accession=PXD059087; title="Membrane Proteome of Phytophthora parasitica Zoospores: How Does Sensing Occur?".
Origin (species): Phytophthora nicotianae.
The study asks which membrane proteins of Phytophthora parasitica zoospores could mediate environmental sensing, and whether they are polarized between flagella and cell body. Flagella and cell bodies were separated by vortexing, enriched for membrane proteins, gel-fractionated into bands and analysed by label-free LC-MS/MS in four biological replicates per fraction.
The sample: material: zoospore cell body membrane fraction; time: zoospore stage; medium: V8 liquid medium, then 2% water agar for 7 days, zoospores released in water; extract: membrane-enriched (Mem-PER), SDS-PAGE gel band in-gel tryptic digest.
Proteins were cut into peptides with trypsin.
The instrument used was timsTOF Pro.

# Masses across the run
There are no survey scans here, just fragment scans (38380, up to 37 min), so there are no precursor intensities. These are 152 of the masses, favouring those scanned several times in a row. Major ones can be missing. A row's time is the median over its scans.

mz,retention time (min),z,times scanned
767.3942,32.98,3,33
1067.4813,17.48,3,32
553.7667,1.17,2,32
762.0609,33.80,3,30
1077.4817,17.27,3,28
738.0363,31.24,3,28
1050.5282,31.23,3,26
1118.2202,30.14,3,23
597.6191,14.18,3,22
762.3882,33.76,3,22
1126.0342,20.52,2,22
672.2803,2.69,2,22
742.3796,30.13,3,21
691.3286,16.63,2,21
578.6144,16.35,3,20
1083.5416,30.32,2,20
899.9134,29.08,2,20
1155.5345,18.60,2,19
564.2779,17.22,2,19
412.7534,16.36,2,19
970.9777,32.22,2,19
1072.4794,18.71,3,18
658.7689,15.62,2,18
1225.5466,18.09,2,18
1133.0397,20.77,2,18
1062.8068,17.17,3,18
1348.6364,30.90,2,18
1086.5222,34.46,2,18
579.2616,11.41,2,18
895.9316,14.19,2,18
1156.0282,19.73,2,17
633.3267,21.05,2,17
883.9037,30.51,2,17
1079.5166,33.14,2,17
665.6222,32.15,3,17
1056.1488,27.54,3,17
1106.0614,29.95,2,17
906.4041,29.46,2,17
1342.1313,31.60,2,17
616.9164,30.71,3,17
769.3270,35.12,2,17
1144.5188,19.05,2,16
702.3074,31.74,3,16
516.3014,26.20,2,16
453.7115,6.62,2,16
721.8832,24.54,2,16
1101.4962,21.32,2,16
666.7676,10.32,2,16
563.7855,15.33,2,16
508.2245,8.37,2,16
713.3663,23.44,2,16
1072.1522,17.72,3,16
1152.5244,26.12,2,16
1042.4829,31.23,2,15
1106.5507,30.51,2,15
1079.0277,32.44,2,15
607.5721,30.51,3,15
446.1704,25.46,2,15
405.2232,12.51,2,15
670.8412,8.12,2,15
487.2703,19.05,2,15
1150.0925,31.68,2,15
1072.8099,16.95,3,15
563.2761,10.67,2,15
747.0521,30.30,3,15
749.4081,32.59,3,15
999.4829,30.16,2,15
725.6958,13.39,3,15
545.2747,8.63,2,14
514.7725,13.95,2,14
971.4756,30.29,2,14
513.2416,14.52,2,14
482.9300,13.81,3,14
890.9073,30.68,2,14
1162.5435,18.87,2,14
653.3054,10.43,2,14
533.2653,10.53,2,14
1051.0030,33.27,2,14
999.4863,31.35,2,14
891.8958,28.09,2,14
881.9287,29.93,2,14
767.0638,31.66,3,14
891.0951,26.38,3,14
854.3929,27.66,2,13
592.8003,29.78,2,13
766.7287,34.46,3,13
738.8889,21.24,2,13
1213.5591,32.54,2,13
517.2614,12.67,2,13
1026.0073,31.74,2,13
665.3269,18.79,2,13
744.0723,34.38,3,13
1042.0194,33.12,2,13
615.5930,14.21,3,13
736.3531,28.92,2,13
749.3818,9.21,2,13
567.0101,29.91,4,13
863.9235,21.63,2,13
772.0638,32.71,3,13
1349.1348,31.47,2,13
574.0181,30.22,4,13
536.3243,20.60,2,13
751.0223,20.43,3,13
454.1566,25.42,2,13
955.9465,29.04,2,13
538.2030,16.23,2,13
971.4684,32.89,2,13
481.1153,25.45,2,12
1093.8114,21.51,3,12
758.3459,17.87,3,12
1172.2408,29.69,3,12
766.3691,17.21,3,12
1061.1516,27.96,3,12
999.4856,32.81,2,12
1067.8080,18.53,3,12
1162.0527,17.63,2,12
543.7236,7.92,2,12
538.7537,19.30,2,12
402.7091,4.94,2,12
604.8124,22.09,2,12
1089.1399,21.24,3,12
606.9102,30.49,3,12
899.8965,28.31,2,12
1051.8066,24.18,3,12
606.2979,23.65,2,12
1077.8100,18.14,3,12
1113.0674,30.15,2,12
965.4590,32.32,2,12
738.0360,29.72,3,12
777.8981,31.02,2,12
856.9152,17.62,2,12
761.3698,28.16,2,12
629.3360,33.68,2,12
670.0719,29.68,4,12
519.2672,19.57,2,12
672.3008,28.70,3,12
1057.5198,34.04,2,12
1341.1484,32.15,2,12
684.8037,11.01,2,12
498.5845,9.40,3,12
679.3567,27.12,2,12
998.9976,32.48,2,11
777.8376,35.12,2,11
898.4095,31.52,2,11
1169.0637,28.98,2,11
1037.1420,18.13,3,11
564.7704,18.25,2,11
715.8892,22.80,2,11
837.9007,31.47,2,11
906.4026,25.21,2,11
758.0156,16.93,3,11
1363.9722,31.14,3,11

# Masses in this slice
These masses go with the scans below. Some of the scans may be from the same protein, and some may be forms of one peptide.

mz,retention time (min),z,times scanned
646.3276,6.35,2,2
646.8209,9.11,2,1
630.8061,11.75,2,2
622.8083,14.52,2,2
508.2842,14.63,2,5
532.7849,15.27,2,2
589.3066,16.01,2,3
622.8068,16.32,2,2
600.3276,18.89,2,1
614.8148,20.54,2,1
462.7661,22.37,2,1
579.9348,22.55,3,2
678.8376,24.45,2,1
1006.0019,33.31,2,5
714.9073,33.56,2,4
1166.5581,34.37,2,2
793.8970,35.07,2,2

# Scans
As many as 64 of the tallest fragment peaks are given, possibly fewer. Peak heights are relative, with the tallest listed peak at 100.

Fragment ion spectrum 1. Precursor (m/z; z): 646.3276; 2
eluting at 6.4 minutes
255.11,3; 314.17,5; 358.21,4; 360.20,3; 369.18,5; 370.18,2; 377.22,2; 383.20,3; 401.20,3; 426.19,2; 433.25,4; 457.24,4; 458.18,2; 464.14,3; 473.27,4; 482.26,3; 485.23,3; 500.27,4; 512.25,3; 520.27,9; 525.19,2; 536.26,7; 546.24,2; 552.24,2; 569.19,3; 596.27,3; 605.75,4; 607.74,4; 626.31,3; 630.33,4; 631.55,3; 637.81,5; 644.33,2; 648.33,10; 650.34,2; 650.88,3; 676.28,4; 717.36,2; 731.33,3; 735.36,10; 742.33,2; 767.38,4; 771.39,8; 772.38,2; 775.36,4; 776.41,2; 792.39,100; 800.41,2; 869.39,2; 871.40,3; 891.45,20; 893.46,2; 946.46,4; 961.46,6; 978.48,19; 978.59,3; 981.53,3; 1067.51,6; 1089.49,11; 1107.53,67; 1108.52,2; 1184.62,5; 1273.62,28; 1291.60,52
Interpreted peaks:
314.17,b3
358.21,y3-H2O
383.20,b4-H2O
401.20,b4
433.25,y4
482.26,b5-H2O
500.27,b5
520.27,y5
626.31,b7-H2O
630.33,y6-H2O
637.81,precursor-NH3 2+
644.33,b7
648.33,y6
717.36,y7-H2O
735.36,y7
772.38,b8
775.36,y8-NH3
792.39,y8
891.45,y9
961.46,y10-NH3
978.48,y10
1107.53,y11
Assignment: AIESVGSQSGQTK
Confidence in the match: 0.99
Alternatives: none found

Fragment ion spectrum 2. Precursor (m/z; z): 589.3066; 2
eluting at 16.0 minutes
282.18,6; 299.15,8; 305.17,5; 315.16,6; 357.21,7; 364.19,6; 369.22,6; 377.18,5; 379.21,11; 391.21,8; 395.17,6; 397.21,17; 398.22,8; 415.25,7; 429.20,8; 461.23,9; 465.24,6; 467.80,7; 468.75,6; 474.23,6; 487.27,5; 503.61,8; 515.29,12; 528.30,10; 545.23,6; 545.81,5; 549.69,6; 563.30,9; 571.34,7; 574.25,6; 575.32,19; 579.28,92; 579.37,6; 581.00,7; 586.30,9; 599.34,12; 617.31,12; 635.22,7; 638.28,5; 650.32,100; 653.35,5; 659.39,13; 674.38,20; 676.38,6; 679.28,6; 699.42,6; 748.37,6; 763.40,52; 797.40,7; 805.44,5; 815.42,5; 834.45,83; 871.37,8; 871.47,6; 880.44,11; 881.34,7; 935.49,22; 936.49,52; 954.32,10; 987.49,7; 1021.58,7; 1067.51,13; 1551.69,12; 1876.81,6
Interpreted peaks:
282.18,int. LAP
357.21,int. TALA
377.18,y3-H2O
397.21,b4-H2O
528.30,b5
571.34,a6
579.28,y5
599.34,b6
650.32,y6
763.40,y7
834.45,y8
935.49,y9
Assignment: ELTALAPSTM(+15.99)K
Confidence in the match: 0.65
Alternatives: ELTALAP(+15.99)STMK (prob. 0.10)
The fragments leave the site open.

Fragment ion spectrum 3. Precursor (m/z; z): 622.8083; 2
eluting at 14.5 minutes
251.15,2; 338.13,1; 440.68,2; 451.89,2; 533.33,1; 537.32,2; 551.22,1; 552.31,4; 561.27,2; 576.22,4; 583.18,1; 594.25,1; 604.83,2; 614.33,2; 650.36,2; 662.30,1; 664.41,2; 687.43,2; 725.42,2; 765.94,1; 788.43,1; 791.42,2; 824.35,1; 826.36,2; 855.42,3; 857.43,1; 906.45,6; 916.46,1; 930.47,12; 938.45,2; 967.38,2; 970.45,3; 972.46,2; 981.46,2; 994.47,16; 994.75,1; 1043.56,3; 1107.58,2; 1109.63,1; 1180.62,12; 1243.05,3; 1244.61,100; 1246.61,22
Interpreted peaks:
251.15,b2
552.31,b5
594.25,y5
824.35,y7
855.42,b8
906.45,b9-CH4SO
930.47,y9-CH4SO
970.45,b9
994.47,y9
1043.56,y10-CH4SO
1244.61,precursor
Assignment: HLGIMVGM(+15.99)DQK
Confidence in the match: 0.90
Alternatives: none found

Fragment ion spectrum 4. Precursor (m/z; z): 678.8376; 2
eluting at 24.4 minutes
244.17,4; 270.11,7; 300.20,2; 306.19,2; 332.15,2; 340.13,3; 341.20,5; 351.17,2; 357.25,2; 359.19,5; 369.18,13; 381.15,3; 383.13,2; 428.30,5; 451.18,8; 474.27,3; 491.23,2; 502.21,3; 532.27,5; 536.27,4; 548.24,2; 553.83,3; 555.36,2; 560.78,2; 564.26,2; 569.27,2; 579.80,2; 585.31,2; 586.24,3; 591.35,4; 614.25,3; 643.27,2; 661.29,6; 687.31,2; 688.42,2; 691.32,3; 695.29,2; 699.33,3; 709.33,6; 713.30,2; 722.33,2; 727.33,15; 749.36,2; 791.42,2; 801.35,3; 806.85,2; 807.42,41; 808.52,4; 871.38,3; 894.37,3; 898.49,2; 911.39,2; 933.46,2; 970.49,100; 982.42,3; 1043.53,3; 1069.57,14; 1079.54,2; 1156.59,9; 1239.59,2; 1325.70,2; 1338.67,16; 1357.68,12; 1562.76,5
Interpreted peaks:
244.17,y2
270.11,b3-H2O
357.25,y3
369.18,b4-H2O
428.30,y4
451.18,int. ESYA
591.35,y5
661.29,b6-H2O
807.42,y7
911.39,b8-H2O
970.49,y8
982.42,b9-H2O
1069.57,y9
1156.59,y10
Assignment: EASVYESYALPK
Confidence in the match: 0.99
Alternatives: none found

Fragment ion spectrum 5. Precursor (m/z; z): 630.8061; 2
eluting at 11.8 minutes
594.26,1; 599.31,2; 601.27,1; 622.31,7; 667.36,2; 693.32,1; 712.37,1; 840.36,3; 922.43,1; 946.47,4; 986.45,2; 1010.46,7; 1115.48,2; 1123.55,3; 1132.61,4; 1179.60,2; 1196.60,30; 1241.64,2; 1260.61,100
Compared with scan 3, this peptide measures about 16.00 Da heavier. The peaks in common include that scan's y5. Moved by the same mass: that scan's b9 to 986.45, y7 to 840.36, y9 to 1010.46.
Interpreted peaks:
594.26,y5
667.36,b6
693.32,y6
840.36,y7
946.47,y9-CH4SO
986.45,b9
1010.46,y9
1123.55,y10
1260.61,precursor
Assignment: HLGIM(+15.99)VGM(+15.99)DQK
Confidence in the match: 0.90
Alternatives: none found

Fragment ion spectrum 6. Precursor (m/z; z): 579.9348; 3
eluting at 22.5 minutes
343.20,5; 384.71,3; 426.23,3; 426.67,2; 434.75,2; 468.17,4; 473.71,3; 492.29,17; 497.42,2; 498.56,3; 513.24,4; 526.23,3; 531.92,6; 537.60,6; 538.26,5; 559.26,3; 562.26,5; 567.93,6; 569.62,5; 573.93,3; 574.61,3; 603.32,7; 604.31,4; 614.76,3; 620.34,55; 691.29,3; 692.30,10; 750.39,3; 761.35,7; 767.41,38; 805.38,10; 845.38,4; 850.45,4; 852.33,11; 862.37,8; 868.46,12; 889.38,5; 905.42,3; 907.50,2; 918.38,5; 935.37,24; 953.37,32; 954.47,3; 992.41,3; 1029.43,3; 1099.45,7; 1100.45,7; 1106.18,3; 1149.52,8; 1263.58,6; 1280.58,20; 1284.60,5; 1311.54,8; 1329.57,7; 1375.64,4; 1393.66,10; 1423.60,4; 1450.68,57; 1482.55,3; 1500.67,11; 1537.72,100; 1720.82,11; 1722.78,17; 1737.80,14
Interpreted peaks:
426.67,b8-H2O 2+
492.29,y4
573.93,precursor-H2O 3+
603.32,y5-NH3
614.76,b11-H2O 2+
620.34,y5
692.30,b7-H2O
750.39,y6-NH3
767.41,y6
850.45,y7-H2O
852.33,b8-H2O
868.46,y7
953.37,b9-H2O
1100.45,b10-H2O
1280.58,y10
1393.66,y11
1450.68,y12
1537.72,y13
1737.80,precursor
Assignment: EASGIHDC(+57.02)TFQTIMK
Confidence in the match: 0.99
Alternatives: none found

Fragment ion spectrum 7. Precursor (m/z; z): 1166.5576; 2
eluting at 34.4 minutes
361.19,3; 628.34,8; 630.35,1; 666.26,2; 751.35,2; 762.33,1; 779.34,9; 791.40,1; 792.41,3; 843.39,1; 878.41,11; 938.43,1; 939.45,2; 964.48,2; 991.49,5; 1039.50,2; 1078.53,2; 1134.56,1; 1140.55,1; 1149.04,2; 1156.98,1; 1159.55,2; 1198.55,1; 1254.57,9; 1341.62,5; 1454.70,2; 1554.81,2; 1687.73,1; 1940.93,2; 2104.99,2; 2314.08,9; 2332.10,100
Interpreted peaks:
361.19,y3
628.34,y6
666.26,b5
751.35,a6
762.33,b6-NH3
779.34,b6
791.40,y7
878.41,b7
938.43,y8
991.49,b8
1039.50,y9
1078.53,b9
1134.56,precursor-CH4SO 2+
1140.55,y10
1254.57,y12
1341.62,y13
1454.70,y14
1687.73,b15-NH3
1940.93,y18
2332.10,precursor
Assignment: DLYC(+57.02)NIVLSGGTTM(+15.99)YPGIGER
Confidence in the match: 0.99
Alternatives: none found

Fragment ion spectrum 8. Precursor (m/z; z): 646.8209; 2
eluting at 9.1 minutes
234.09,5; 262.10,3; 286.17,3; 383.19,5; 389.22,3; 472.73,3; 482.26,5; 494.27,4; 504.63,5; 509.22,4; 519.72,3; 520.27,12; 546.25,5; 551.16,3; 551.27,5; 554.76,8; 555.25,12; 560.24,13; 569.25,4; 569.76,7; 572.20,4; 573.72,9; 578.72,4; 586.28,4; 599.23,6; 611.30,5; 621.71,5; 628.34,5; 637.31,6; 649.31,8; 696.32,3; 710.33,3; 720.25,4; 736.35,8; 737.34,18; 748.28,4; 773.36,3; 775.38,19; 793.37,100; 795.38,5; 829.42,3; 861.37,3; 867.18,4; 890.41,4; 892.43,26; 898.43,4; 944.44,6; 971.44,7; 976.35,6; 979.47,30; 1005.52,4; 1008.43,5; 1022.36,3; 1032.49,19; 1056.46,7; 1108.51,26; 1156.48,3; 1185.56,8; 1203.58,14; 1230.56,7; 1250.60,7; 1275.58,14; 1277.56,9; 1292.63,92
Against scan 1, this peptide measures about 0.99 Da heavier. The peaks in common include that scan's y5. Shifted by that mass: scan 1's b8 to 773.36, y6 to 649.31, y7 to 736.35, y8 to 793.37, y9 to 892.43.
Interpreted peaks:
286.17,a3
383.19,b4-H2O
482.26,b5-H2O
520.27,y5
546.25,y11-NH3 2+
554.76,y11 2+
611.30,y12 2+
649.31,y6
736.35,y7
773.36,b8
793.37,y8
892.43,y9
979.47,y10
1108.51,y11
1203.58,y12-H2O
1292.63,precursor
Assignment: AIESVGSQ(+0.98)SGQTK
Confidence in the match: 0.98
Alternatives: none found

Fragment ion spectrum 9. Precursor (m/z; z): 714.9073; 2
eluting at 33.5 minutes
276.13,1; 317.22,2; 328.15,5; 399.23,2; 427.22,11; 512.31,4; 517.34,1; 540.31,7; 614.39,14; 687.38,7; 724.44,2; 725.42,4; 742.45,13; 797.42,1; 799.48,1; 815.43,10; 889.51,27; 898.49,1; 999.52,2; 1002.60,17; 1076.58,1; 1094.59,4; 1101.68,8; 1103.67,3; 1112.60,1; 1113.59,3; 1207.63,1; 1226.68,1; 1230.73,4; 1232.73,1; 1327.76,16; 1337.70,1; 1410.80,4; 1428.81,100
Interpreted peaks:
276.13,int. FQ
317.22,y3
328.15,b3
427.22,b4
512.31,a5
517.34,y5
540.31,b5
614.39,y6
687.38,b6
724.44,y7-H2O
725.42,y7-NH3
742.45,y7
797.42,b7-H2O
815.43,b7
889.51,y8
999.52,b9
1002.60,y9
1094.59,b10-H2O
1101.68,y10
1112.60,b10
1230.73,y11
1327.76,y12
1428.81,precursor
Assignment: TPEVLFQPSLIGK
Confidence in the match: 0.99
Alternatives: none found

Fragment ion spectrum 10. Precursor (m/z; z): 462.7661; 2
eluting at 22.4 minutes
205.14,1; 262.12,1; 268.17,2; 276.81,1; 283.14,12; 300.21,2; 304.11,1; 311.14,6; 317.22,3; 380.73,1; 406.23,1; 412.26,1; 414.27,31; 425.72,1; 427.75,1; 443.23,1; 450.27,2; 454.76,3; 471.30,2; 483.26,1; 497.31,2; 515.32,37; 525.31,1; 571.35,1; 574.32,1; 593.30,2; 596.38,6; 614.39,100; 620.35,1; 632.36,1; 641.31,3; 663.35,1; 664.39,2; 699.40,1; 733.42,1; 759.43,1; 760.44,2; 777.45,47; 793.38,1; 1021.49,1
Interpreted peaks:
283.14,a2
311.14,b2
317.22,y3
414.27,y4
497.31,y5-H2O
515.32,y5
596.38,y6-H2O
614.39,y6
759.43,y7-H2O
777.45,y7
Assignment: FYVTPIGK
Confidence in the match: 0.99
Alternatives: none found

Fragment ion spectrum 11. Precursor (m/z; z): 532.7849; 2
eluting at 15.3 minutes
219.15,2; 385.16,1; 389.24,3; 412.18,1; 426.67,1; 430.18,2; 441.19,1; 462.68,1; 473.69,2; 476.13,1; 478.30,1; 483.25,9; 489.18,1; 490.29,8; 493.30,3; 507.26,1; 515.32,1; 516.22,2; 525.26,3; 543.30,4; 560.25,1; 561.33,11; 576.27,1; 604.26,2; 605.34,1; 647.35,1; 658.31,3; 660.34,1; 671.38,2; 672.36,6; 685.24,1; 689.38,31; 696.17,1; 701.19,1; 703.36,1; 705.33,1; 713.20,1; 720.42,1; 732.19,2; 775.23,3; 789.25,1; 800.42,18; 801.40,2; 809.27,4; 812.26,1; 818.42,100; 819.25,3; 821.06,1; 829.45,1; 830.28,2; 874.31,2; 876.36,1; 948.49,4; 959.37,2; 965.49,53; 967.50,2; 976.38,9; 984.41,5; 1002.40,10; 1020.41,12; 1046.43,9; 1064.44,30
Interpreted peaks:
219.15,a2
389.24,y3
483.25,y8 2+
490.29,y4
561.33,y5
658.31,b6-H2O
671.38,y6-H2O
672.36,y6-NH3
689.38,y6
800.42,y7-H2O
801.40,y7-NH3
818.42,y7
965.49,y8
Assignment: VFEQATLEK
Confidence in the match: 0.99
Alternatives: none found

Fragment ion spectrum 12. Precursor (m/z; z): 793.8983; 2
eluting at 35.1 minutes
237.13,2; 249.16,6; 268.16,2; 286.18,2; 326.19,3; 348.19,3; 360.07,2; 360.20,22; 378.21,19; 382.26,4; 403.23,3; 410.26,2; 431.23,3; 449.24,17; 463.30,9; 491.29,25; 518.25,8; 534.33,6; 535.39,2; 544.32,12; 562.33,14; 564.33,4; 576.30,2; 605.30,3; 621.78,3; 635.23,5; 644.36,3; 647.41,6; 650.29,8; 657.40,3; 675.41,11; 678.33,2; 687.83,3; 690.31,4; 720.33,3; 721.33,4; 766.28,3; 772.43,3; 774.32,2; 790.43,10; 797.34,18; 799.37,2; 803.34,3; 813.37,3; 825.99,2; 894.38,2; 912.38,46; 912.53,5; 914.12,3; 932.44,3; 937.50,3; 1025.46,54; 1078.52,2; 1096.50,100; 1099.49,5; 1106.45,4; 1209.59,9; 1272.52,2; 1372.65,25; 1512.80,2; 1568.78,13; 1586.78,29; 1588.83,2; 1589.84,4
Interpreted peaks:
348.19,int. YIA
360.20,b3-H2O
449.24,int. TYIA
491.29,b4
534.33,a5
544.32,b5-H2O
562.33,b5
605.30,y10 2+
650.29,y5
657.40,b6-H2O
675.41,b6
772.43,b7-H2O
790.43,b7
797.34,y6
894.38,y7-H2O
912.38,y7
937.50,b8
1025.46,y8
1096.50,y9
1209.59,y10
1372.65,y11
1586.78,precursor
Assignment: LTYIALDFDQEMK
Confidence in the match: 0.99
Alternatives: none found

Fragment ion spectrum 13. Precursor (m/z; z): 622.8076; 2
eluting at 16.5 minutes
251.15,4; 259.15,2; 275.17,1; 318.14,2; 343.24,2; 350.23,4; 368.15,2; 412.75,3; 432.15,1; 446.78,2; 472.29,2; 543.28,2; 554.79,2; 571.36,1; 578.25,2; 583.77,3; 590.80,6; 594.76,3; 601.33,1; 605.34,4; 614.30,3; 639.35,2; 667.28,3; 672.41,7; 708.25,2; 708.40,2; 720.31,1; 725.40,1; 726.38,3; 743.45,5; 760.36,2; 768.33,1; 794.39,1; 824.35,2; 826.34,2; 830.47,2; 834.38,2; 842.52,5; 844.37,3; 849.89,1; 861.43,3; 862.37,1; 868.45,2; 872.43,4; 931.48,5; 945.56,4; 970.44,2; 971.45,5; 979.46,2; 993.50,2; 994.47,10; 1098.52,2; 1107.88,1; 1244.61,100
Same precursor as scan 3, but 2 min later. A modification may sit on another residue here, which would move the fragments between the two sites. Shared peaks include that scan's b2, b9, y7 and y9.
Interpreted peaks:
251.15,b2
275.17,y2
578.25,y5
590.80,precursor-CH4SO 2+
614.30,precursor-NH3 2+
760.36,y7-CH4SO
824.35,y7
970.44,b9
994.47,y9
1098.52,b10
1244.61,precursor
Assignment: HLGIM(+15.99)VGMDQK
Confidence in the match: 0.80
Alternatives: HLGIMVGM(+15.99)DQK (prob. 0.05)
The fragments leave the site open.

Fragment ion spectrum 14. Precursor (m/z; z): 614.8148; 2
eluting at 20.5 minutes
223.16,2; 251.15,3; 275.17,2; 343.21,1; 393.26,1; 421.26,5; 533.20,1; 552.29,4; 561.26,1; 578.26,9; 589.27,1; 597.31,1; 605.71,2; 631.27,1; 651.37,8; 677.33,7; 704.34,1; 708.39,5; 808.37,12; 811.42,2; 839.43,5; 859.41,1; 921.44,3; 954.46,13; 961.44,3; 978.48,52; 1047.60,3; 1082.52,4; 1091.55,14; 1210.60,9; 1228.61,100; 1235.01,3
Compared with scan 3, this peptide measures about 15.99 Da lighter. Recurring here: that scan's b2 and b5. Moved by the same mass: that scan's b8 to 839.43, b9 to 954.46, y5 to 578.26, y7 to 808.37, y9 to 978.48.
Interpreted peaks:
223.16,a2
251.15,b2
275.17,y2
393.26,a4
421.26,b4
552.29,b5
578.26,y5
651.37,b6
677.33,y6
708.39,b7
808.37,y7
839.43,b8
921.44,y8
954.46,b9
961.44,y9-NH3
978.48,y9
1082.52,b10
1091.55,y10
1228.61,precursor
Assignment: HLGIMVGMDQK
Confidence in the match: 0.99
Alternatives: none found

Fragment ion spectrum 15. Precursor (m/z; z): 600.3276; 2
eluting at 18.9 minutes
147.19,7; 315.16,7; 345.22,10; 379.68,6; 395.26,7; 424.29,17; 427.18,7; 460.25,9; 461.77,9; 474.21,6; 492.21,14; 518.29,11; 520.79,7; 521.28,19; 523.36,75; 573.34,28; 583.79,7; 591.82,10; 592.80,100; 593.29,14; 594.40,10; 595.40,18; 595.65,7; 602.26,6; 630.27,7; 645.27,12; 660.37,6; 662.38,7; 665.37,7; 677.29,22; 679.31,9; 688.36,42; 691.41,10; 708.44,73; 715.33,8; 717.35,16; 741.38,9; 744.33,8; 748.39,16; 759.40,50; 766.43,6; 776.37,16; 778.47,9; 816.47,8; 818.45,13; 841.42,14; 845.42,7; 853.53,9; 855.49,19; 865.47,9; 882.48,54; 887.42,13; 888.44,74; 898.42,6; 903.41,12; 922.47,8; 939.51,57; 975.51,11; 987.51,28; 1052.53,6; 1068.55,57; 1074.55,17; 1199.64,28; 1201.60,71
Interpreted peaks:
424.29,b4
492.21,y4
523.36,b5
591.82,precursor-NH3 2+
594.40,b6
677.29,y6
691.41,b7-NH3
708.44,b7
776.37,y7
865.47,b8-NH3
882.48,b8
922.47,b9-NH3
939.51,b9
1068.55,b10
Assignment: KPVVVANC(+71.04)GEL
Confidence in the match: 0.90
Alternatives: none found

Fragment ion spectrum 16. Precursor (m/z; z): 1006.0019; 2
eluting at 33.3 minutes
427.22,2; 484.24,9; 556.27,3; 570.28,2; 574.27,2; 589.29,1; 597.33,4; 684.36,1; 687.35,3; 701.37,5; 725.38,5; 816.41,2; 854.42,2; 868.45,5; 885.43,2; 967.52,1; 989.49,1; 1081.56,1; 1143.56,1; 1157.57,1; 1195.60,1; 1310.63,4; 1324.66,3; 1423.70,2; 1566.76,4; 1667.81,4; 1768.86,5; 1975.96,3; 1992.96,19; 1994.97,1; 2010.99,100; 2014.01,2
Interpreted peaks: no ion series assigned
Assignment: none found

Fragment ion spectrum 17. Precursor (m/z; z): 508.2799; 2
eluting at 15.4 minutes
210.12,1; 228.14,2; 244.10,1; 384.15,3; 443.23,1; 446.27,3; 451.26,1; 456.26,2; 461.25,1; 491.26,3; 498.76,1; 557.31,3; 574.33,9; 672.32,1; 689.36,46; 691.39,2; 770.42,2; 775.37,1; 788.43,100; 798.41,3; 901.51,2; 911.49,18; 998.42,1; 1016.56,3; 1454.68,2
Interpreted peaks:
210.12,b2-H2O
244.10,int. DQ
446.27,y4
451.26,y8 2+
557.31,y5-NH3
574.33,y5
689.36,y6
788.43,y7
901.51,y8
Assignment: NIVDQSAIR
Confidence in the match: 0.99
Alternatives: none found

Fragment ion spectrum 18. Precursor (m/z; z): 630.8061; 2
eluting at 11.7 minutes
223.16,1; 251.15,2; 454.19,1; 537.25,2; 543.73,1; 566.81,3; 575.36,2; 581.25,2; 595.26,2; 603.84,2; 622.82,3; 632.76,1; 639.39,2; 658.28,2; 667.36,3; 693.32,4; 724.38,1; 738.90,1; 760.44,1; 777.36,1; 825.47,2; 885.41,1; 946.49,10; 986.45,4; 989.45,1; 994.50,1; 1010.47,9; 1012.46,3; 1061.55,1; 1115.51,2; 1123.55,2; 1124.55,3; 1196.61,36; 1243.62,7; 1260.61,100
The same precursor as scan 5 and at about the same time. Recurring here: that scan's b6, b9, y6, y9 and y10.
Interpreted peaks:
223.16,a2
251.15,b2
667.36,b6
693.32,y6
724.38,b7
986.45,b9
1010.47,y9
1123.55,y10
1124.55,y10 isotope
1260.61,precursor
Assignment: HLGIM(+15.99)VGM(+15.99)DQK
Confidence in the match: 0.90
Alternatives: none found

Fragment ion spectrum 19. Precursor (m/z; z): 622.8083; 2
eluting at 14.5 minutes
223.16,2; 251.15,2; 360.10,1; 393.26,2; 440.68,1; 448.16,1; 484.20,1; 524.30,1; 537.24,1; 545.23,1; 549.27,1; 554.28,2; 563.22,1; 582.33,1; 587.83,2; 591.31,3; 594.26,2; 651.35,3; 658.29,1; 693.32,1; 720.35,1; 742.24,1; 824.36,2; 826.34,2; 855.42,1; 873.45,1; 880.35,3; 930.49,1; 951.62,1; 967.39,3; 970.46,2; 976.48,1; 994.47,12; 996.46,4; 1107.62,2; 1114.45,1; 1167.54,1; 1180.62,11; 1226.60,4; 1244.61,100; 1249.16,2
Same precursor as scan 3 and at about the same time. The peaks in common include scan 3's b2, b8, b9, y5, y7 and y9.
Interpreted peaks:
223.16,a2
251.15,b2
537.24,y4
554.28,y10 2+
594.26,y5
651.35,b6
693.32,y6
824.36,y7
855.42,b8
873.45,y8-CH4SO
970.46,b9
976.48,y9-H2O
994.47,y9
1244.61,precursor
Assignment: HLGIMVGM(+15.99)DQK
Confidence in the match: 0.99
Alternatives: none found

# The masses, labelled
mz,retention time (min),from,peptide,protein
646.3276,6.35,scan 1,AIESVGSQSGQTK,Molybdenum cofactor sulfurase (A0A0W8C5L5)
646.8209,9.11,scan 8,AIESVGSQ(+0.98)SGQTK,Molybdenum cofactor sulfurase (A0A0W8C5L5)
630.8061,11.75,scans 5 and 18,HLGIM(+15.99)VGM(+15.99)DQK,Actin-1 (W2IIE4)
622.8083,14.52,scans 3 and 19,HLGIMVGM(+15.99)DQK,Actin-1 (W2IIE4)
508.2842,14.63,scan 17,NIVDQSAIR,40S ribosomal protein S26 (W2L091)
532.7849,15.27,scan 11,VFEQATLEK,Clathrin light chain (W2IVN8)
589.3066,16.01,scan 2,ELTALAPSTM(+15.99)K (uncertain),"Actin-1 (W2IIE4), if the peptide is right"
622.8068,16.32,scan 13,HLGIM(+15.99)VGMDQK (site uncertain),Actin-1 (W2IIE4)
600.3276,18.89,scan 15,KPVVVANC(+71.04)GEL,Molybdenum cofactor sulfurase (A0A0W8C5L5)
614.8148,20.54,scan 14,HLGIMVGMDQK,Actin-1 (W2IIE4)
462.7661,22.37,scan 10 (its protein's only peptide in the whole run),FYVTPIGK,Small cysteine rich protein (A0A0W8D3X5) (rests on one peptide)
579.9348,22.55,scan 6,EASGIHDC(+57.02)TFQTIMK,Actin-1 (W2IIE4)
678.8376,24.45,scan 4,EASVYESYALPK,40S ribosomal protein S26 (W2L091)
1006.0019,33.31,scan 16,unassigned,-
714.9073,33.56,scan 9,TPEVLFQPSLIGK,Actin-1 (W2IIE4)
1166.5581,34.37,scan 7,DLYC(+57.02)NIVLSGGTTM(+15.99)YPGIGER,Actin-1 (W2IIE4)
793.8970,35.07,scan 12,LTYIALDFDQEMK,Actin-1 (W2IIE4)

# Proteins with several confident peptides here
- Scans 1, 8 and 15: 2 peptides of Molybdenum cofactor sulfurase (AM587_10011408, A0A0W8C5L5). These scans cover residues 1032-1055 of its 1055 residues.
- Scans 3, 5, 6, 7, 9, 12, 13, 14, 18 and 19: 5 peptides of Actin-1 (L914_14321, W2IIE4). These scans cover residues 41-51, 217-229, 258-285 and 293-313 of its 376 residues. Scan 2 may belong here too.
- Scans 4 and 17: 2 peptides of 40S ribosomal protein S26 (AM587_10015411, W2L091). These scans cover residues 43-51 and 55-66 of its 107 residues.